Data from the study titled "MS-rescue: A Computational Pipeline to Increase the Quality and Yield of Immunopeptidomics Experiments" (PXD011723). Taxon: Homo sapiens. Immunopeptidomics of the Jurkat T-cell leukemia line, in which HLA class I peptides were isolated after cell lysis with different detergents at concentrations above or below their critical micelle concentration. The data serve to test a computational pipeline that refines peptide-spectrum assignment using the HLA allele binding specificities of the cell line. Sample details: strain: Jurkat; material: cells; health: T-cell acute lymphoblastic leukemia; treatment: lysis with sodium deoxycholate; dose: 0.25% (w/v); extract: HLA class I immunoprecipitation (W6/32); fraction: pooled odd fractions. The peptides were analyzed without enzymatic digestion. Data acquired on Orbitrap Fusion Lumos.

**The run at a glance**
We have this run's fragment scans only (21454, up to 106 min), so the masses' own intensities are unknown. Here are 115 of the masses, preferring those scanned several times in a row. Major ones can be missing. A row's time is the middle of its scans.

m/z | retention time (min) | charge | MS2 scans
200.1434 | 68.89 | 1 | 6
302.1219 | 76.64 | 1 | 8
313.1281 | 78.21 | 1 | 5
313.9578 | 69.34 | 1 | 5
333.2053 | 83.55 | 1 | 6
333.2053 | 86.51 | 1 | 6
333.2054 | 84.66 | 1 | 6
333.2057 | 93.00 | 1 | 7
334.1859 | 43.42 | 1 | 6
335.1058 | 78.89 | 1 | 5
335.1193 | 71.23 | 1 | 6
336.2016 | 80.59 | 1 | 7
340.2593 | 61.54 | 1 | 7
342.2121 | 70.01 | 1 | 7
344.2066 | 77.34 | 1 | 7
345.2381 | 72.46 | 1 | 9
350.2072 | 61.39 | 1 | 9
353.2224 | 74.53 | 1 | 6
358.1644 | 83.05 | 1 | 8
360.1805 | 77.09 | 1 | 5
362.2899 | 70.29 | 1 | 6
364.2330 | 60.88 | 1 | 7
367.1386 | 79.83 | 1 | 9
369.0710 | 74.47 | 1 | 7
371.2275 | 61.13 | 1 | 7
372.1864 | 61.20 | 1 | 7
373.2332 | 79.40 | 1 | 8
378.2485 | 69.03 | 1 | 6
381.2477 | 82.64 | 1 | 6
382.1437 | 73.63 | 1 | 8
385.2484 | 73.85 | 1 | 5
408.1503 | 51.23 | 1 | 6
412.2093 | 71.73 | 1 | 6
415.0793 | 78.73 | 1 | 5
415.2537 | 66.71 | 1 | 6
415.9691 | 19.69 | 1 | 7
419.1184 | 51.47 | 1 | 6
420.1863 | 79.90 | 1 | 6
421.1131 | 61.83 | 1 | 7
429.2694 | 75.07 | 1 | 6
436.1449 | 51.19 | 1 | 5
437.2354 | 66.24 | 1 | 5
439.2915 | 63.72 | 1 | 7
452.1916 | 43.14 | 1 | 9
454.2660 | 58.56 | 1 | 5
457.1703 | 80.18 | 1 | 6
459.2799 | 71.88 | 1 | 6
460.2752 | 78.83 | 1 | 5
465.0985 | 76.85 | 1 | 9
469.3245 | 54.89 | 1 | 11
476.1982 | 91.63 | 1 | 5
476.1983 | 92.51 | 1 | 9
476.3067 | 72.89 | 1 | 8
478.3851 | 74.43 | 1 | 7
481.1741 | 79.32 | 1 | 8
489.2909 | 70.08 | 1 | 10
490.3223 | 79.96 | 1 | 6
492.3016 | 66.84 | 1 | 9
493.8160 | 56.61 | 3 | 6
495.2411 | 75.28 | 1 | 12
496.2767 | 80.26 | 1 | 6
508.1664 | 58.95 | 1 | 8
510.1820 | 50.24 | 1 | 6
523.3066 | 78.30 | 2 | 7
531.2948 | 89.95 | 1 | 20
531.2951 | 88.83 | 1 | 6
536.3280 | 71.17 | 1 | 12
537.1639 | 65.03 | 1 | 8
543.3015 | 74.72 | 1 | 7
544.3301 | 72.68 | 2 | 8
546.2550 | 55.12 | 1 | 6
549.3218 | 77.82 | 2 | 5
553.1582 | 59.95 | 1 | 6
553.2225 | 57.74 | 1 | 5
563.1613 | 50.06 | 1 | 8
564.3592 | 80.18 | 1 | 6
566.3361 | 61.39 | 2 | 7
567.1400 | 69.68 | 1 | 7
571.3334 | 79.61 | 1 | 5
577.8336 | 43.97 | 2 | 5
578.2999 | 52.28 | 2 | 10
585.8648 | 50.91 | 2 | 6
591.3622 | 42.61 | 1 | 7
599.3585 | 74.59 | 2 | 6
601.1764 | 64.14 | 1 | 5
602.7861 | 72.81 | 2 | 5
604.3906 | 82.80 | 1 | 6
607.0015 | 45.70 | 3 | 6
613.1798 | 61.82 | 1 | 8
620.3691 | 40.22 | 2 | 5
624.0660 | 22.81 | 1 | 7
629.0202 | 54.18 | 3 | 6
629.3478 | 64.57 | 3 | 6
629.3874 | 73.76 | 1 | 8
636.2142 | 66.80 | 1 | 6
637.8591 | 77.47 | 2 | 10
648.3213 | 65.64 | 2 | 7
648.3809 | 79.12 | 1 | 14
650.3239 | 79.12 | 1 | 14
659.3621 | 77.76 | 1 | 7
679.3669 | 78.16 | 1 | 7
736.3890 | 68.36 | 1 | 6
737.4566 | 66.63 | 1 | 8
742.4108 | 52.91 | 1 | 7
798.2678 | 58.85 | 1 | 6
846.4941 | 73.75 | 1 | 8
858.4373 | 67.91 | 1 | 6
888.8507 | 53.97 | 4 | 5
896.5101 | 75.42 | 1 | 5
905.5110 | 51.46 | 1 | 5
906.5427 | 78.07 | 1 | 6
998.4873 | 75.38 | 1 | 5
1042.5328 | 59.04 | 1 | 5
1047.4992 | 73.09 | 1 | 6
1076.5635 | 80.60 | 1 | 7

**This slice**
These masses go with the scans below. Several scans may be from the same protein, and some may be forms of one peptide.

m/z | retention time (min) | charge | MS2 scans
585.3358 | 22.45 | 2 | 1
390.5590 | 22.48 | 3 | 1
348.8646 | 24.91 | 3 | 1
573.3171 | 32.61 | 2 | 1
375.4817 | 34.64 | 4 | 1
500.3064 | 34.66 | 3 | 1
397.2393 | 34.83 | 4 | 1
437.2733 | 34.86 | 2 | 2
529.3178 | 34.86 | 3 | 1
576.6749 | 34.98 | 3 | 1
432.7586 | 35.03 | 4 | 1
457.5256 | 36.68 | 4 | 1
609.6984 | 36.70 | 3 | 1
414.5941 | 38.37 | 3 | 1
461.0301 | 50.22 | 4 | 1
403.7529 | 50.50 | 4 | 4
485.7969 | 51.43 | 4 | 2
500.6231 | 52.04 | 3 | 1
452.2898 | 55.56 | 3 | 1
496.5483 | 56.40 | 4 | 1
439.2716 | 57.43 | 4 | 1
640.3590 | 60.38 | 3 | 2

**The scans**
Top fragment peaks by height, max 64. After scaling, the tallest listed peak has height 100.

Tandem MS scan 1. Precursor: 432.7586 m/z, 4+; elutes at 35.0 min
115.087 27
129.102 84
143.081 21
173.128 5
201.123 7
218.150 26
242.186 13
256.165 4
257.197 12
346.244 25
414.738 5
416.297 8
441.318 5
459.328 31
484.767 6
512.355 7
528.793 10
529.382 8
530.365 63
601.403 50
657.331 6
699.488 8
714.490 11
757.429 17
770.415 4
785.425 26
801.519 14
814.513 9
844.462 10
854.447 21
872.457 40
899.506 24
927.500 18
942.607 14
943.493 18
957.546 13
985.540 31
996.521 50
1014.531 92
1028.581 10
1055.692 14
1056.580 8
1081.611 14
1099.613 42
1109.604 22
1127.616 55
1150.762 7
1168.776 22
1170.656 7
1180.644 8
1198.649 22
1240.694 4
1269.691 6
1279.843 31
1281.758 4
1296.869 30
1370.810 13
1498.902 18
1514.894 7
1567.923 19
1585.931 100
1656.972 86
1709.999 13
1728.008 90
Ranked matches:
#1 AASKERNGLSLAALKKA	near certain, 99%
Peak annotations: a2 115.087, b2 143.081, y2-NH3 201.123, y2 218.150, LAA internal 256.165, KK internal 257.197, y3 346.244, y4-H2O 441.318, y4 459.328, y5 530.365, y6 601.403, y7 714.490, y8 801.519, a9 899.506, b9 927.500, b10-H2O 996.521, b10 1014.531, b11-H2O 1109.604, b11 1127.616, a12 1170.656, b12-H2O 1180.644, b12 1198.649, b13 1269.691, y13 1370.810, y14 1498.902, y15-H2O 1567.923, y15 1585.931, y16 1656.972, precursor 1728.008
Probable co-eluting peptide: KLIKDGLIIRK (3+, m/z 432.96): b2 242.186, y3 416.297, y4 529.382, y6 699.488, y7 814.513, y8 942.607, y9 1055.692, b10 1150.762, y10 1168.776

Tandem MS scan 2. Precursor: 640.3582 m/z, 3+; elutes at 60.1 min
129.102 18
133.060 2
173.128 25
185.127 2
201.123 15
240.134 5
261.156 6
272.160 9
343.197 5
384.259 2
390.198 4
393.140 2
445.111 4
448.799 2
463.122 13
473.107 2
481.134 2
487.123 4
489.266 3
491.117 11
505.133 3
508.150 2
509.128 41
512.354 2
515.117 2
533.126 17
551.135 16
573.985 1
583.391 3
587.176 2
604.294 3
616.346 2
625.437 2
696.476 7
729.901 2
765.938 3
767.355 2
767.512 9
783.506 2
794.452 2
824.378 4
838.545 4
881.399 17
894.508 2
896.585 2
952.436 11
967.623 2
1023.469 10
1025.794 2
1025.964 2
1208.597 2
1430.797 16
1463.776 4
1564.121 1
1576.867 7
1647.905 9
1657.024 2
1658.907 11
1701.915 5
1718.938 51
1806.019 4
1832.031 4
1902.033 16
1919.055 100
Ranked matches:
#1 SLAALKKALAAGGYDVEKN	near certain, 99%
Peak annotations: y1 133.060, a2 173.128, LA internal 185.127, b2 201.123, y2 261.156, b3 272.160, b4 343.197, AALK internal 384.259, y3 390.198, GGYD internal 393.140, b9++ 448.799, y4 489.266, y5 604.294, y6 767.355, b8 783.506, y7 824.378, y8 881.399, b9 896.585, y9 952.436, b10 967.623, y10 1023.469, b15 1430.797, y14 1463.776, y15 1576.867, y16 1647.905, b17 1658.907, y17-NH3 1701.915, y17 1718.938, y18 1832.031, precursor 1919.055

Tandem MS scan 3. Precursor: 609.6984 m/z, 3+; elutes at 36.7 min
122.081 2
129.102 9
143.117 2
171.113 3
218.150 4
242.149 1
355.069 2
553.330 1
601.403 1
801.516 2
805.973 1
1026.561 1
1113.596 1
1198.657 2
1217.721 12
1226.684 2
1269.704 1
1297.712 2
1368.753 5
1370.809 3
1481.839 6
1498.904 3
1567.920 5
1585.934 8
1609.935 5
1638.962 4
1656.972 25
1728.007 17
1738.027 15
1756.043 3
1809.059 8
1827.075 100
Compared with scan 1, this peptide measures about 99.07 Da heavier. The peaks in common include scan 1's y2, y6, y8, y13, y14, y15 and y16. Shifted by that mass: that scan's b2 to 242.149 (b3 here), b9 to 1026.561 (b10 here), b10 to 1113.596 (b11 here), b11 to 1226.684 (b12 here), b12 to 1297.712 (b13 here).
Ranked matches:
#1 VAASKERNGLSLAALKKA	near certain, 99%
Peak annotations: a2 143.117, b2 171.113, y2 218.150, b3 242.149, y6 601.403, y8 801.516, b10 1026.561, b11 1113.596, b12 1226.684, b13 1297.712, b14 1368.753, y13 1370.809, b15 1481.839, y14 1498.904, y15-H2O 1567.920, y15 1585.934, b16 1609.935, y16-H2O 1638.962, y16 1656.972, y17 1728.007, b17 1738.027, precursor 1827.075

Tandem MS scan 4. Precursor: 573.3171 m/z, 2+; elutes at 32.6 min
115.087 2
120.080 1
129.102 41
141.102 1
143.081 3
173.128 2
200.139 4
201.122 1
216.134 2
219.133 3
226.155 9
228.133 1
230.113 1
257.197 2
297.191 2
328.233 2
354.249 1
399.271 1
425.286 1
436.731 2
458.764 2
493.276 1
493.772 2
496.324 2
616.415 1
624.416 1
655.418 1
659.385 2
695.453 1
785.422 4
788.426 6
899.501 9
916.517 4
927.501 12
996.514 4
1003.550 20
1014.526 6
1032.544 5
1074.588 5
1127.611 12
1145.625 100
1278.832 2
Relative to scan 1, the neutral mass is about 582.39 Da lighter. Shared peaks include scan 1's b2, b9 and b10. Shifted by that mass: scan 1's y8 to 219.133 (y2 here), y13 to 788.426 (y7 here), y14 to 916.517 (y8 here), y15 to 1003.550 (y9 here), y16 to 1074.588 (y10 here).
Ranked matches:
#1 AASKERNGLSL	near certain, 99%
Peak annotations: a2 115.087, b2 143.081, y2-H2O 201.122, y2 219.133, b3 230.113, y8++ 458.764, y9-H2O++ 493.276, y6 659.385, y7 788.426, y8-NH3 899.501, y8 916.517, b9 927.501, b10-H2O 996.514, y9 1003.550, b10 1014.526, y10 1074.588, precursor 1145.625

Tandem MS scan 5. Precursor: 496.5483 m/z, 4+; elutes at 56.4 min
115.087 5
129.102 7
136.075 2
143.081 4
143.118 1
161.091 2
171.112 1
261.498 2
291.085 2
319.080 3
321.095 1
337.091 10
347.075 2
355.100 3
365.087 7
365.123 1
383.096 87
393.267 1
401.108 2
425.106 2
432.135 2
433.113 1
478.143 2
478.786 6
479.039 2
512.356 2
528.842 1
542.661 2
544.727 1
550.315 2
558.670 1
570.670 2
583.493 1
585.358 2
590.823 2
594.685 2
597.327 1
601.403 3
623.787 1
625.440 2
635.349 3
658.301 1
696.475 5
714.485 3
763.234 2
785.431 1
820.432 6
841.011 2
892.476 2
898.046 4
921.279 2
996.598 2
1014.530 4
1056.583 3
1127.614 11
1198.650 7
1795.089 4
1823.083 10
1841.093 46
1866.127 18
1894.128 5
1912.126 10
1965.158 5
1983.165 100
Relative to scan 1, this peptide measures about 255.16 Da heavier. The peaks in common include that scan's b2, b10, b11 and b12. Moved by the same mass: scan 1's y3 to 601.403 (y6 here), y4 to 714.485 (y7 here), y15 to 1841.093 (y18 here), y16 to 1912.126 (y19 here).
Ranked matches:
#1 AASKERNGLSLAALKKALAA	near certain, 99%
Peak annotations: a2 115.087, b2 143.081, y2 161.091, y8++ 393.267, y19++++ 478.786, y19++++ 13C 479.039, y11++ 528.842, y16+++ 542.661, b17+++ 570.670, y17+++ 585.358, b12-H2O++ 590.823, y6 601.403, b13++ 635.349, y7 714.485, b10 1014.530, b11 1127.614, b12 1198.650, a18 1795.089, b18 1823.083, y18 1841.093, a19 1866.127, b19 1894.128, y19 1912.126, precursor 1983.165

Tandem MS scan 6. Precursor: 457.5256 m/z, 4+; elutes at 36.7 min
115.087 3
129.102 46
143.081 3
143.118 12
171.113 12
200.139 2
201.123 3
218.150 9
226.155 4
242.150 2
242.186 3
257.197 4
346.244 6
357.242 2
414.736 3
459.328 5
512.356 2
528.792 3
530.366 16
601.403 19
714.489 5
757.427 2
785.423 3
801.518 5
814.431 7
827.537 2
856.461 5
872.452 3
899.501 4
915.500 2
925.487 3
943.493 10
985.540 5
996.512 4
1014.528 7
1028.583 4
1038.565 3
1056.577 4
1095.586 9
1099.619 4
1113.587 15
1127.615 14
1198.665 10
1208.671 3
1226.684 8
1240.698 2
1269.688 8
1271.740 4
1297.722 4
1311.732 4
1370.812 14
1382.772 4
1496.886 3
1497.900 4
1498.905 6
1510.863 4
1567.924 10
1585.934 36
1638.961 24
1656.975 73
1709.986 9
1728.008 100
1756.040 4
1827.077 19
Same neutral mass as scan 3, in a different charge state and at about the same time. The peaks in common include scan 3's y2, y6, y8, y13, y14, y15, y16 and y17.
Ranked matches:
#1 VAASKERNGLSLAALKKA	near certain, 99%
Peak annotations: AA-CO internal 115.087, AA internal 143.081, a2 143.118, b2 171.113, y2-H2O 200.139, y2-NH3 201.123, y2 218.150, b3 242.150, LK internal 242.186, KK internal 257.197, y3 346.244, y4 459.328, y5 530.366, y6 601.403, y7 714.489, y8 801.518, b8 856.461, b11-H2O 1095.586, b12-H2O 1208.671, b12 1226.684, b13 1297.722, y13 1370.812, y14 1498.905, y15-H2O 1567.924, y15 1585.934, y16-H2O 1638.961, y16 1656.975, y17-H2O 1709.986, y17 1728.008, precursor 1827.077

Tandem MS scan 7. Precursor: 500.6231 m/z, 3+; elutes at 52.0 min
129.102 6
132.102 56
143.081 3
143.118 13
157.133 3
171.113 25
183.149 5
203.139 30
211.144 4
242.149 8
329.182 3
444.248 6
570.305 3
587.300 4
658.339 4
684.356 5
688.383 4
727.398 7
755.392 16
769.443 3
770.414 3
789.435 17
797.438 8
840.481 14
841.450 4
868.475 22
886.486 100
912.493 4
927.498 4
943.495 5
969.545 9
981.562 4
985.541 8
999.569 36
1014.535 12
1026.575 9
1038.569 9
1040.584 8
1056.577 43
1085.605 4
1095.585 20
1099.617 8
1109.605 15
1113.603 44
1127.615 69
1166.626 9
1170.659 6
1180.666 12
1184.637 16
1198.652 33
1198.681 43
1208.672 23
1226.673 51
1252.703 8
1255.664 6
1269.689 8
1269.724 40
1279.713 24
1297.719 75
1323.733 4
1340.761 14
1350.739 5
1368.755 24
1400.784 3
Against scan 6, the neutral mass is about 327.23 Da lighter. Recurring here: scan 6's b2, b3, b12 and b13. Shifted by that mass: that scan's y4 to 132.102 (y1 here), y5 to 203.139 (y2 here), y17 to 1400.784 (y14 here).
Ranked matches:
#1 VAASKERNGLSLAAL	near certain, 99%
Peak annotations: y1 132.102, a2 143.118, b2 171.113, y2 203.139, b3 242.149, b4 329.182, b10 1026.575, a11 1085.605, b11-H2O 1095.585, b11 1113.603, a12 1198.681, b12-H2O 1208.672, b12 1226.673, a13 1269.724, b13-H2O 1279.713, b13 1297.719, a14 1340.761, b14-H2O 1350.739, b14 1368.755, y14 1400.784

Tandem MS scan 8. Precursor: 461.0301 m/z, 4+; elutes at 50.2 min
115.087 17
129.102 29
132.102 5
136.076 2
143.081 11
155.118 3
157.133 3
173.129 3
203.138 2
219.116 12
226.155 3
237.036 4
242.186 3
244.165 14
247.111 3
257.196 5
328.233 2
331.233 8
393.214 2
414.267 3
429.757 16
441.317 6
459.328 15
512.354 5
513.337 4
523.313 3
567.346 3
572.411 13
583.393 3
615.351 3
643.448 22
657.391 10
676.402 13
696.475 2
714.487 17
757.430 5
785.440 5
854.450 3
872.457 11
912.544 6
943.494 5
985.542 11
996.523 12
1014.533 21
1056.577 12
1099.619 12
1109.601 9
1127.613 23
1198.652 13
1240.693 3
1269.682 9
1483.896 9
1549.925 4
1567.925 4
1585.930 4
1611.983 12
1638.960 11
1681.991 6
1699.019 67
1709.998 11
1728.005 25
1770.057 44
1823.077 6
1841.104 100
Compared with scan 1, the neutral mass is about 113.09 Da heavier. The peaks in common include that scan's b2, b10, b11, b12 and b13. Moved by the same mass: that scan's y2 to 331.233 (y3 here), y3 to 459.328 (y4 here), y4 to 572.411 (y5 here), y5 to 643.448 (y6 here), y6 to 714.487 (y7 here).
Ranked matches:
#1 AASKERNGLSLAALKKAL	near certain, 99%
Peak annotations: a2 115.087, y1 132.102, b2 143.081, y2 203.138, LK internal 242.186, KK internal 257.196, KKA internal 328.233, y3 331.233, y4-H2O 441.317, y4 459.328, y5 572.411, y6 643.448, y7 714.487, b10-H2O 996.523, b10 1014.533, a11 1099.619, b11-H2O 1109.601, b11 1127.613, b12 1198.652, b13 1269.682, y14 1483.896, y15 1611.983, b16 1638.960, y16-NH3 1681.991, y16 1699.019, b17 1709.998, y17 1770.057, precursor 1841.104

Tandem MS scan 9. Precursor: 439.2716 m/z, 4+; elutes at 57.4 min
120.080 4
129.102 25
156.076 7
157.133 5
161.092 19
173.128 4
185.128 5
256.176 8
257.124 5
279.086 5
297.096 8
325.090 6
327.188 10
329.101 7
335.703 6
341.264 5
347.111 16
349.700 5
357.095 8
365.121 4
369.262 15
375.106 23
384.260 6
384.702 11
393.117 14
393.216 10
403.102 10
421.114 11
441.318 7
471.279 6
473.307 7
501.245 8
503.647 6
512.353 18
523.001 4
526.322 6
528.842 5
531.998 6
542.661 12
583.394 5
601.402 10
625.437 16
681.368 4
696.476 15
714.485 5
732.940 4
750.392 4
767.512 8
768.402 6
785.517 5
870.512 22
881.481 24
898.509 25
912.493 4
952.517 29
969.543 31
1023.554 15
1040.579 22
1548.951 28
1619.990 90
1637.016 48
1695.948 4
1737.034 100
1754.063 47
Against scan 5, this peptide measures about 229.11 Da lighter. Shared peaks include that scan's y2, y6, y7, y11++ and y16+++. Moved by the same mass: scan 5's b11 to 898.509 (b8 here), b12 to 969.543 (b9 here).
Ranked matches:
#1 KERNGLSLAALKKALAA	near certain, 99%
Peak annotations: y2 161.092, b6++ 349.700, AALK internal 384.260, b7-NH3++ 384.702, b7++ 393.216, ALKK internal 441.318, y5 473.307, y11++ 528.842, b15+++ 531.998, y16+++ 542.661, y6 601.402, b6-NH3 681.368, y7 714.485, b7-NH3 768.402, y8 785.517, a8 870.512, b8-NH3 881.481, b8 898.509, b9-NH3 952.517, b9 969.543, b10-NH3 1023.554, b10 1040.579, precursor 1754.063

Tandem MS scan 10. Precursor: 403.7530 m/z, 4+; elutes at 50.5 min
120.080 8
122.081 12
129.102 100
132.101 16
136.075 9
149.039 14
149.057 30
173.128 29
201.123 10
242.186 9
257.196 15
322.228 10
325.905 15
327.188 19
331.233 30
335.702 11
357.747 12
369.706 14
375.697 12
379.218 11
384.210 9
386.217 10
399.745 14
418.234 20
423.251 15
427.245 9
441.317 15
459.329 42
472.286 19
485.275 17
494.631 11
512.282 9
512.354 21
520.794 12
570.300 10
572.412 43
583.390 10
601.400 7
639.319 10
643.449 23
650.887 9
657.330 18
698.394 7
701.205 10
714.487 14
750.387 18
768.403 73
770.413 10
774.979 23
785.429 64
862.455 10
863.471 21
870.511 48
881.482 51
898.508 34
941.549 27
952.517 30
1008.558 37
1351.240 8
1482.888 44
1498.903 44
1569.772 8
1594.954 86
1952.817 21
Relative to scan 9, this peptide measures about 142.07 Da lighter. Recurring here: scan 9's b8. Shifted by that mass: scan 9's y5 to 331.233 (y3 here), y6 to 459.329 (y4 here), y7 to 572.412 (y5 here), y8 to 643.449 (y6 here).
Ranked matches:
#1 KERNGLSLAALKKAL	near certain, 99%
Peak annotations: y1 132.101, y6++ 322.228, y3 331.233, y7++ 357.747, b7-H2O++ 384.210, y4-H2O 441.317, y4 459.329, b9++ 485.275, b10-NH3++ 512.282, b10++ 520.794, y5 572.412, y6 643.449, b6 698.394, y7 714.487, b7-NH3 768.403, b7 785.429, a8 870.511, b8-NH3 881.482, b8 898.508, b9-NH3 952.517

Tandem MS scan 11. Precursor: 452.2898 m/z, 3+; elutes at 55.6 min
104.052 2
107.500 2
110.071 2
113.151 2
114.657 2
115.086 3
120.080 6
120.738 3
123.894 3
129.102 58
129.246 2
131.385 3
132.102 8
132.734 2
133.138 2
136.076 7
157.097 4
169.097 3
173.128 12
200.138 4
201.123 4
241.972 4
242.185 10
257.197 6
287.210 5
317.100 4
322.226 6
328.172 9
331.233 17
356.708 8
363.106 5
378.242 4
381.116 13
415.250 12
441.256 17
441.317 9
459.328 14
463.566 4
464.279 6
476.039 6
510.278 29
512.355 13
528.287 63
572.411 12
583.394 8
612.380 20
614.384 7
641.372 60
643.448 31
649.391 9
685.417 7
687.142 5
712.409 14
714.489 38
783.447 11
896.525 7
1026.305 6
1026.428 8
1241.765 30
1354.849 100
Relative to scan 10, the neutral mass is about 257.14 Da lighter. Shared peaks include that scan's y1, y3, y4, y5, y6, y6++ and y7. Moved by the same mass, divided by the ion's charge: that scan's b6 to 441.256 (b4 here), b7 to 528.287 (b5 here), b8 to 641.372 (b6 here), b9++ to 356.708 (b7++ here).
Ranked matches:
#1 RNGLSLAALKKAL	near certain, 99%
Peak annotations: y1 132.102, LS-CO internal 173.128, KA internal 200.138, LS internal 201.123, LK internal 242.185, KK internal 257.197, y6++ 322.226, b3 328.172, y3 331.233, b7++ 356.708, b4 441.256, y4-H2O 441.317, y4 459.328, b5-H2O 510.278, b5 528.287, y5 572.411, b12++ 612.380, b6 641.372, y6 643.448, b7 712.409, y7 714.489, b8 783.447, b9 896.525, precursor 1354.849

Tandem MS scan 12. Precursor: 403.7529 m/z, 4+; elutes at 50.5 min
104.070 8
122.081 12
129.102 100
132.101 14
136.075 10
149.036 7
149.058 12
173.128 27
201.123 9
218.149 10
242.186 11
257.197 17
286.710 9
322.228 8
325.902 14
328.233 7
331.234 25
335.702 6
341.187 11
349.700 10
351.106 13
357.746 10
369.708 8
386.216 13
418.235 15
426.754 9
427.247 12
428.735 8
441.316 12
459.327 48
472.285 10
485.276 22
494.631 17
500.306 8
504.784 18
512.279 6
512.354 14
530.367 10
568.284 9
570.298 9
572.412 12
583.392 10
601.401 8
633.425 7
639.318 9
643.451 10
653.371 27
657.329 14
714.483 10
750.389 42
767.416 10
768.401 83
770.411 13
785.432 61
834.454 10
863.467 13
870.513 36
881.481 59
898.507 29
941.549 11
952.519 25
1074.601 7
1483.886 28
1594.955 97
Same precursor as scan 10 and at about the same time. The peaks in common include that scan's y1, y3, y4, y5, y6, y6++, y7 and y7++.
Ranked matches:
#1 KERNGLSLAALKKAL	near certain, 99%
Peak annotations: y1 132.101, LS-CO internal 173.128, LS internal 201.123, LK internal 242.186, KK internal 257.197, y5++ 286.710, y6++ 322.228, KKA internal 328.233, y3 331.234, b6-NH3++ 341.187, b6++ 349.700, y7++ 357.746, y4-H2O 441.316, y4 459.327, b9++ 485.276, b10-NH3++ 512.279, b5-NH3 568.284, y5 572.412, y6 643.451, y7 714.483, b7-H2O 767.416, b7-NH3 768.401, a8 870.513, b8-NH3 881.481, b8 898.507, b9-NH3 952.519, y14 1483.886

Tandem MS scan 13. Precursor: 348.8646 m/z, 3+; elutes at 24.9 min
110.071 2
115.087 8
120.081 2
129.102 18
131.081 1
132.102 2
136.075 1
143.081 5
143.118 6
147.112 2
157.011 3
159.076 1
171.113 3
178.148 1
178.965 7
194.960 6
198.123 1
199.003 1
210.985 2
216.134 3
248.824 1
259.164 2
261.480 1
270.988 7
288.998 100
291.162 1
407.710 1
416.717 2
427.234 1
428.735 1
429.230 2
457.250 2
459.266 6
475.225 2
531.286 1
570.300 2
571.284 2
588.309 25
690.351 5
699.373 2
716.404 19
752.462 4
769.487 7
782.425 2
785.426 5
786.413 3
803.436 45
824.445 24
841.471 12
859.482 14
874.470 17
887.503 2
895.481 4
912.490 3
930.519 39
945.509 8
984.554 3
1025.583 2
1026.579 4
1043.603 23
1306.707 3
Compared with scan 7, this peptide measures about 455.28 Da lighter. The peaks in common include that scan's b2 and y1. Moved by the same mass: scan 7's y14 to 945.509 (y9 here).
Ranked matches:
#1 VAASKERNGL	near certain, 99%
Peak annotations: y1 132.102, a2 143.118, b2 171.113, b8++ 428.735, y8-NH3++ 429.230, b9++ 457.250, y4 459.266, y5-H2O 570.300, y5-NH3 571.284, y5 588.309, y6-NH3 699.373, y6 716.404, y7-H2O 785.426, y7-NH3 786.413, y7 803.436, y8 874.470, b9-H2O 895.481, y9 945.509

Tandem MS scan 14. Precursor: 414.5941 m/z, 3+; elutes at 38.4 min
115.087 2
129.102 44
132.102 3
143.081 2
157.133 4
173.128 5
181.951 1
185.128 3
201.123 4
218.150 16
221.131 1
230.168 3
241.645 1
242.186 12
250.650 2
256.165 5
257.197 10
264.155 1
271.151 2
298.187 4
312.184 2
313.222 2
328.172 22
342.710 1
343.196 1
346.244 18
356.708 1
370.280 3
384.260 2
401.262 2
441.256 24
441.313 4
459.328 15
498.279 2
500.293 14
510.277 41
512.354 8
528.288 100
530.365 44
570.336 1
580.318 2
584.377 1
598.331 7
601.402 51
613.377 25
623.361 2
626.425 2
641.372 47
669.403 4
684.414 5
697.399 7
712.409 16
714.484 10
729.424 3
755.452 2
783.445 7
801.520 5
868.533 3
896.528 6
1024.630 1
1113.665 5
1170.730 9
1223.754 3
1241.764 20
Against scan 11, the neutral mass is about 113.09 Da lighter. Recurring here: scan 11's b3, b4, b5, b6, b7, b7++, b8 and b9. Moved by the same mass: scan 11's y3 to 218.150 (y2 here), y4 to 346.244 (y3 here), y5 to 459.328 (y4 here), y6 to 530.365 (y5 here), y7 to 601.402 (y6 here).
Ranked matches:
#1 RNGLSLAALKKA	near certain, 99%
Peak annotations: AA-CO internal 115.087, AA internal 143.081, LA-CO internal 157.133, LA internal 185.128, y2-NH3 201.123, y2 218.150, b4++ 221.131, y4++ 230.168, LK internal 242.186, LAA internal 256.165, KK internal 257.197, b2 271.151, b6-H2O++ 312.184, ALK internal 313.222, b3 328.172, SLAA internal 343.196, y3 346.244, b7++ 356.708, LKK internal 370.280, AALK internal 384.260, y8++ 401.262, b4 441.256, y4 459.328, a5 500.293, b5-H2O 510.277, b5 528.288, y5 530.365, y6-NH3 584.377, y6 601.402, a6 613.377, b6-H2O 623.361, b6 641.372, a7 684.414, b7 712.409, y7 714.484, a8 755.452, b8 783.445, y8 801.520, a9 868.533, b9 896.528, b10 1024.630, precursor 1241.764

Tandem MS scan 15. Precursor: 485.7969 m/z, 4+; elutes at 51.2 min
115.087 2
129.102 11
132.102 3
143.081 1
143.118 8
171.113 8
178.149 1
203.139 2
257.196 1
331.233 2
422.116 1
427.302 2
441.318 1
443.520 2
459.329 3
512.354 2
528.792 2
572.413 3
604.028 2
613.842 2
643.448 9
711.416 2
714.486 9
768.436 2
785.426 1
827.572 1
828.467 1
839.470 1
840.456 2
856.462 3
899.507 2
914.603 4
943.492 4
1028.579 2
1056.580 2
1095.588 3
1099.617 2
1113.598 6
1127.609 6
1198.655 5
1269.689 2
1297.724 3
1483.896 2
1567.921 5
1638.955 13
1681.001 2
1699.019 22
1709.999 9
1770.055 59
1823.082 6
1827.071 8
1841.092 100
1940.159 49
Compared with scan 8, this peptide measures about 99.07 Da heavier. Shared peaks include that scan's y3, y4, y5, y6, y7, y14, y16 and y17. Moved by the same mass: scan 8's b10 to 1113.598 (b11 here), b12 to 1297.724 (b13 here).
Ranked matches:
#1 VAASKERNGLSLAALKKAL	near certain, 99%
Peak annotations: AA-CO internal 115.087, y1 132.102, AA internal 143.081, a2 143.118, b2 171.113, y2 203.139, KK internal 257.196, y3 331.233, y4-H2O 441.318, y4 459.329, y5 572.413, b12++ 613.842, y6 643.448, y7 714.486, y8 827.572, a8 828.467, b8 856.462, y9 914.603, b11-H2O 1095.588, b11 1113.598, b13 1297.724, y14 1483.896, y16-H2O 1681.001, y16 1699.019, y17 1770.055, y18-H2O 1823.082, y18 1841.092, precursor 1940.159

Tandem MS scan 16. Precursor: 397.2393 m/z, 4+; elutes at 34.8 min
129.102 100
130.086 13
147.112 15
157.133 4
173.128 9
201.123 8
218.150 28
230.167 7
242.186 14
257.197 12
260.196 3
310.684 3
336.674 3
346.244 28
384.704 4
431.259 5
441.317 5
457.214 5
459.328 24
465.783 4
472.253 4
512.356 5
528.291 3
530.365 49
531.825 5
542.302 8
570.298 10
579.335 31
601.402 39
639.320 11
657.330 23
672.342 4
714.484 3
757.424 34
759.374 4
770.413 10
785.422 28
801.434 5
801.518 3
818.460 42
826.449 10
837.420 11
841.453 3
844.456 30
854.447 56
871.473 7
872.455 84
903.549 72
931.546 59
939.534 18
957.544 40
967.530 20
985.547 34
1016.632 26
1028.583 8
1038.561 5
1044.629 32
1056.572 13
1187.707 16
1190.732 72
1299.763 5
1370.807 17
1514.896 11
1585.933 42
Compared with scan 1, the neutral mass is about 142.08 Da lighter. Shared peaks include that scan's y2, y3, y4, y5, y6, y7, y8 and y13. Moved by the same mass: that scan's b9 to 785.422 (b7 here), b10 to 872.455 (b8 here), b11 to 985.547 (b9 here), b12 to 1056.572 (b10 here).
Ranked matches:
#1 SKERNGLSLAALKKA	near certain, 99%
Peak annotations: y2-NH3 201.123, y2 218.150, y4++ 230.167, b6++ 336.674, y3 346.244, b7-NH3++ 384.704, y4-H2O 441.317, ERNG internal 457.214, y4 459.328, KERN internal 528.291, y5 530.365, y6 601.402, b6 672.342, y7 714.484, b7 785.422, y8 801.518, a8 844.456, b8-H2O 854.447, b8 872.455, a9 957.544, b9-H2O 967.530, b9 985.547, a10 1028.583, b10-H2O 1038.561, b10 1056.572, y13 1370.807, precursor 1585.933

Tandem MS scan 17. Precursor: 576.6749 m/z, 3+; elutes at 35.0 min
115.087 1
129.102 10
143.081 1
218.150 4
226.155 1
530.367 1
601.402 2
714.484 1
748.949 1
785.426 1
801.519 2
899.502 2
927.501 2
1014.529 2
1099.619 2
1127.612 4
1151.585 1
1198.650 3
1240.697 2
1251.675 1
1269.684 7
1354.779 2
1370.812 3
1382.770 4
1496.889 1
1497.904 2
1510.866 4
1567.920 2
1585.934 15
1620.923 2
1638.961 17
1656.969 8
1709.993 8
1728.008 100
Same neutral mass as scan 1, at another charge and at about the same time. Recurring here: scan 1's y2, y5, y6, y7, y8, y13, y15 and y16.
Ranked matches:
#1 AASKERNGLSLAALKKA	near certain, 99%
Peak annotations: a2 115.087, b2 143.081, y2 218.150, y5 530.367, y6 601.402, y7 714.484, y8 801.519, a9 899.502, b9 927.501, b10 1014.529, a11 1099.619, b11 1127.612, b12 1198.650, b13-H2O 1251.675, b13 1269.684, a14 1354.779, y13 1370.812, b14 1382.770, b15 1510.866, y15-H2O 1567.920, y15 1585.934, b16 1638.961, y16 1656.969, precursor 1728.008

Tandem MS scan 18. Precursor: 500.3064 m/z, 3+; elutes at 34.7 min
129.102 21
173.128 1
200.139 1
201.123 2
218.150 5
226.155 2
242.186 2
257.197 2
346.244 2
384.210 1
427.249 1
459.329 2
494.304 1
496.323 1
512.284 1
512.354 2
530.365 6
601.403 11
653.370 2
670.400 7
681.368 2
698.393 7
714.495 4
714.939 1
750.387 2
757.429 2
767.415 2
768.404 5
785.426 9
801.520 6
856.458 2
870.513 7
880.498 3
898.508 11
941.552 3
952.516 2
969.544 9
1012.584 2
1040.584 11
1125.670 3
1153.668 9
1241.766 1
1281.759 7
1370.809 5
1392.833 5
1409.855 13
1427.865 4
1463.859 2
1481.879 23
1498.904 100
Compared with scan 16, the neutral mass is about 87.03 Da lighter. The peaks in common include scan 16's y2, y3, y4, y5, y6, y8 and y13. Moved by the same mass: scan 16's b7 to 698.393 (b6 here), b8 to 785.426 (b7 here), b9 to 898.508 (b8 here), b10 to 969.544 (b9 here).
Ranked matches:
#1 KERNGLSLAALKKA	near certain, 99%
Peak annotations: y2-H2O 200.139, y2-NH3 201.123, y2 218.150, LK internal 242.186, KK internal 257.197, y3 346.244, b7-H2O++ 384.210, y4 459.329, precursor-H2O+++ 494.304, b10-NH3++ 512.284, y5 530.365, y6 601.403, a6 670.400, b6-NH3 681.368, b6 698.393, a7 757.429, b7-H2O 767.415, b7-NH3 768.404, b7 785.426, y8 801.520, a8 870.513, b8-H2O 880.498, b8 898.508, a9 941.552, b9-NH3 952.516, b9 969.544, a10 1012.584, b10 1040.584, a11 1125.670, b11 1153.668, y12 1241.766, b12 1281.759, y13 1370.809, b13-NH3 1392.833, b13 1409.855, precursor 1498.904

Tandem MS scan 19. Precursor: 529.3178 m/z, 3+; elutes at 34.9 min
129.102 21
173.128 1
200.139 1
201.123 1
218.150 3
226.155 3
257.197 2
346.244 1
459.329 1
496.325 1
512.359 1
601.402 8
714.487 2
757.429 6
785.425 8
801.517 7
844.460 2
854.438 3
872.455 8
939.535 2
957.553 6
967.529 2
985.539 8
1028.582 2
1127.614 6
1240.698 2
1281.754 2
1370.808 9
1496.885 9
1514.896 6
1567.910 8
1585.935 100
The same neutral mass as scan 16, in a different charge state and at about the same time. Shared peaks include that scan's b9, y2, y3, y4, y6, y7, y8 and y13.
Ranked matches:
#1 SKERNGLSLAALKKA	near certain, 98%
Peak annotations: y2-H2O 200.139, y2-NH3 201.123, y2 218.150, y3 346.244, y4 459.329, y6 601.402, y7 714.487, a7 757.429, b7 785.425, y8 801.517, a8 844.460, b8-H2O 854.438, b8 872.455, b9-H2O 967.529, b9 985.539, b11 1127.614, b12 1240.698, y13 1370.808, b14 1496.885, precursor 1585.935

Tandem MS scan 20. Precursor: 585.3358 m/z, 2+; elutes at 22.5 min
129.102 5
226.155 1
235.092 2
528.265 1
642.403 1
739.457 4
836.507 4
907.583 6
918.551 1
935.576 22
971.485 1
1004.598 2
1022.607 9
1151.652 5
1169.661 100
Ranked matches:
#1 KRKATGPPVSE	near certain, 99%
Peak annotations: y2 235.092, y5 528.265, b6 642.403, b7 739.457, b8 836.507, a9 907.583, b9-NH3 918.551, b9 935.576, b10-H2O 1004.598, b10 1022.607, precursor 1169.661

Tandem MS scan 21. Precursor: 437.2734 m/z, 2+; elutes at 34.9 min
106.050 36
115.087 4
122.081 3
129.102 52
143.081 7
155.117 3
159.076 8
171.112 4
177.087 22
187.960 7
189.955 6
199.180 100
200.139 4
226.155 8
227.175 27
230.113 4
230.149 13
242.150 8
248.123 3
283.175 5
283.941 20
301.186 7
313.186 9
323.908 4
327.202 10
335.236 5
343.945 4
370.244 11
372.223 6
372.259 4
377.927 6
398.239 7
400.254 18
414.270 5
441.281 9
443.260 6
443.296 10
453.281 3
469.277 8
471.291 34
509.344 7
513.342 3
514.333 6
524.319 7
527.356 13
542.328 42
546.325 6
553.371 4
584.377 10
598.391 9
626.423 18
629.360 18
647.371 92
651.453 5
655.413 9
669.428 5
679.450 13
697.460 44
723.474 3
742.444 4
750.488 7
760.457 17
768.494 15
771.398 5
Ranked matches:
#1 LITKAVAAS	near certain, 99%
Peak annotations: y1 106.050, AA-CO internal 115.087, AA internal 143.081, y2-H2O 159.076, AV internal 171.112, y2 177.087, a2 199.180, KA internal 200.139, b2 227.175, y3-H2O 230.113, TK internal 230.149, AVA internal 242.150, y3 248.123, TKA-H2O internal 283.175, TKA internal 301.186, AVAA internal 313.186, KAVA internal 370.244, y8-NH3++ 372.223, TKAV internal 400.254, ITKA internal 414.270, b5-H2O 509.344, b5 527.356, y6 546.325, b6 626.423, y7-H2O 629.360, y7 647.371, b7-H2O 679.450, b7 697.460, y8-H2O 742.444, b8-H2O 750.488, y8 760.457, b8 768.494

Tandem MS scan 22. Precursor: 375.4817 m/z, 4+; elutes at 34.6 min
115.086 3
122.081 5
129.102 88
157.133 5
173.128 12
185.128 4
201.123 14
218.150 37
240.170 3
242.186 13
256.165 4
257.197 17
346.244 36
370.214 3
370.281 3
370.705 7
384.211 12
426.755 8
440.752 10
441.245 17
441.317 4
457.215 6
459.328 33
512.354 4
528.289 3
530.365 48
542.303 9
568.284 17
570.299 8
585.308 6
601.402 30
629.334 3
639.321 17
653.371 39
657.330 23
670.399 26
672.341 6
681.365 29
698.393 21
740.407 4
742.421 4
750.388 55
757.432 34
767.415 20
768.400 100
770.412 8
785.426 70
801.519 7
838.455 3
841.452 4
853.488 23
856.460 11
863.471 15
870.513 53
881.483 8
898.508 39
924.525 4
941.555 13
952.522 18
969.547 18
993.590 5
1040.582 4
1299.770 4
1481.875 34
The same neutral mass as scan 18, in a different charge state and at about the same time. The peaks in common include that scan's b9, b10, y2, y3, y4, y5, y6 and y8.
Ranked matches:
#1 KERNGLSLAALKKA	near certain, 99%
Peak annotations: LA-CO internal 157.133, LA internal 185.128, y2-NH3 201.123, y2 218.150, LK internal 242.186, LAA internal 256.165, KK internal 257.197, y3 346.244, LKK internal 370.281, b7-H2O++ 384.211, b8-H2O++ 440.752, b8-NH3++ 441.245, y4-H2O 441.317, ERNG internal 457.215, y4 459.328, b4 528.289, y5 530.365, b5-NH3 568.284, b5 585.308, y6 601.402, a6 670.399, b6-NH3 681.365, b6 698.393, a7 757.432, b7-H2O 767.415, b7-NH3 768.400, b7 785.426, y8 801.519, a8 870.513, b8-NH3 881.483, b8 898.508, a9 941.555, b9-NH3 952.522, b9 969.547, b10 1040.582

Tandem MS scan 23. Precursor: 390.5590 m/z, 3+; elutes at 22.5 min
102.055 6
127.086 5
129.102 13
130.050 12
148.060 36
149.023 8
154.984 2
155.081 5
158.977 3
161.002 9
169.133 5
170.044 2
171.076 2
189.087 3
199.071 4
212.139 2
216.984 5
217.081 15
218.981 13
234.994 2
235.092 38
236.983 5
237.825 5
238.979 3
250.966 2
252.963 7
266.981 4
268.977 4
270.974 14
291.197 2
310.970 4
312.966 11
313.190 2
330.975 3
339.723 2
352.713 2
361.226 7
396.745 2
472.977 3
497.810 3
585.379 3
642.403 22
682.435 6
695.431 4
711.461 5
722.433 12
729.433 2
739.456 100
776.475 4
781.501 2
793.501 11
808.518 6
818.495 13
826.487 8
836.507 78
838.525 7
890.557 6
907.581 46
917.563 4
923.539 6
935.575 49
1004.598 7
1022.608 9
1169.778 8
Same neutral mass as scan 20, at another charge and at about the same time. Recurring here: that scan's b6, b7, b8, b9, b10 and y2.
Ranked matches:
#1 KRKATGPPVSE	near certain, 99%
Peak annotations: imm E 102.055, GP-CO internal 127.086, y1-H2O 130.050, y1 148.060, GP internal 155.081, y2-H2O 217.081, y2 235.092, b6-NH3++ 313.190, b7-H2O++ 361.226, b5 585.379, b6 642.403, a7 711.461, b7-NH3 722.433, b7 739.456, a8 808.518, b8-H2O 818.495, b8 836.507, a9 907.581, b9-H2O 917.563, b9 935.575, b10-H2O 1004.598, b10 1022.608

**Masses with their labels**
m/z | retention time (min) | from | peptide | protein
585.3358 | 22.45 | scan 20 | KRKATGPPVSE | H1-5
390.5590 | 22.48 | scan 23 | KRKATGPPVSE | H1-5
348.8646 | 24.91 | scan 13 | VAASKERNGL | H1-5
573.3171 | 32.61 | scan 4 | AASKERNGLSL | H1-5
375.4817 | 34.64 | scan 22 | KERNGLSLAALKKA | H1-5
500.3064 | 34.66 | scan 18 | KERNGLSLAALKKA | H1-5
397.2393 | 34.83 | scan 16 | SKERNGLSLAALKKA | H1-5
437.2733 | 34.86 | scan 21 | LITKAVAAS | H1-5 (or a close relative)
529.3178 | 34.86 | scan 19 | SKERNGLSLAALKKA | H1-5
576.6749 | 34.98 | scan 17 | AASKERNGLSLAALKKA | H1-5
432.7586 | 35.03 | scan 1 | AASKERNGLSLAALKKA | H1-5
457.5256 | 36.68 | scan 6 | VAASKERNGLSLAALKKA | H1-5
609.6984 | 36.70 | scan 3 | VAASKERNGLSLAALKKA | H1-5
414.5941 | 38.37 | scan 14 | RNGLSLAALKKA | H1-5
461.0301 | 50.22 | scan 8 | AASKERNGLSLAALKKAL | H1-5
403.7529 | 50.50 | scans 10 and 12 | KERNGLSLAALKKAL | H1-5
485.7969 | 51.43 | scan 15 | VAASKERNGLSLAALKKAL | H1-5
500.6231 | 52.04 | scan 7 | VAASKERNGLSLAAL | H1-5
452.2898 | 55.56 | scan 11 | RNGLSLAALKKAL | H1-5
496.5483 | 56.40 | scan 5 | AASKERNGLSLAALKKALAA | H1-5
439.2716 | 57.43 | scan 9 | KERNGLSLAALKKALAA | H1-5
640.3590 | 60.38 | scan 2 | SLAALKKALAAGGYDVEKN | H1-5

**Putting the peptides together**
- Scans 1, 2, 3, 4, 5, 6, 7, 8, 9, 10, 11, 12, 13, 14, 15, 16, 17, 18, 19, 20, 21, 22 and 23: 17 peptides of Histone H1.5 (H1-5, P16401). These scans cover residues 35-79 of its 226 residues. 1 of the peptides could also come from a close relative.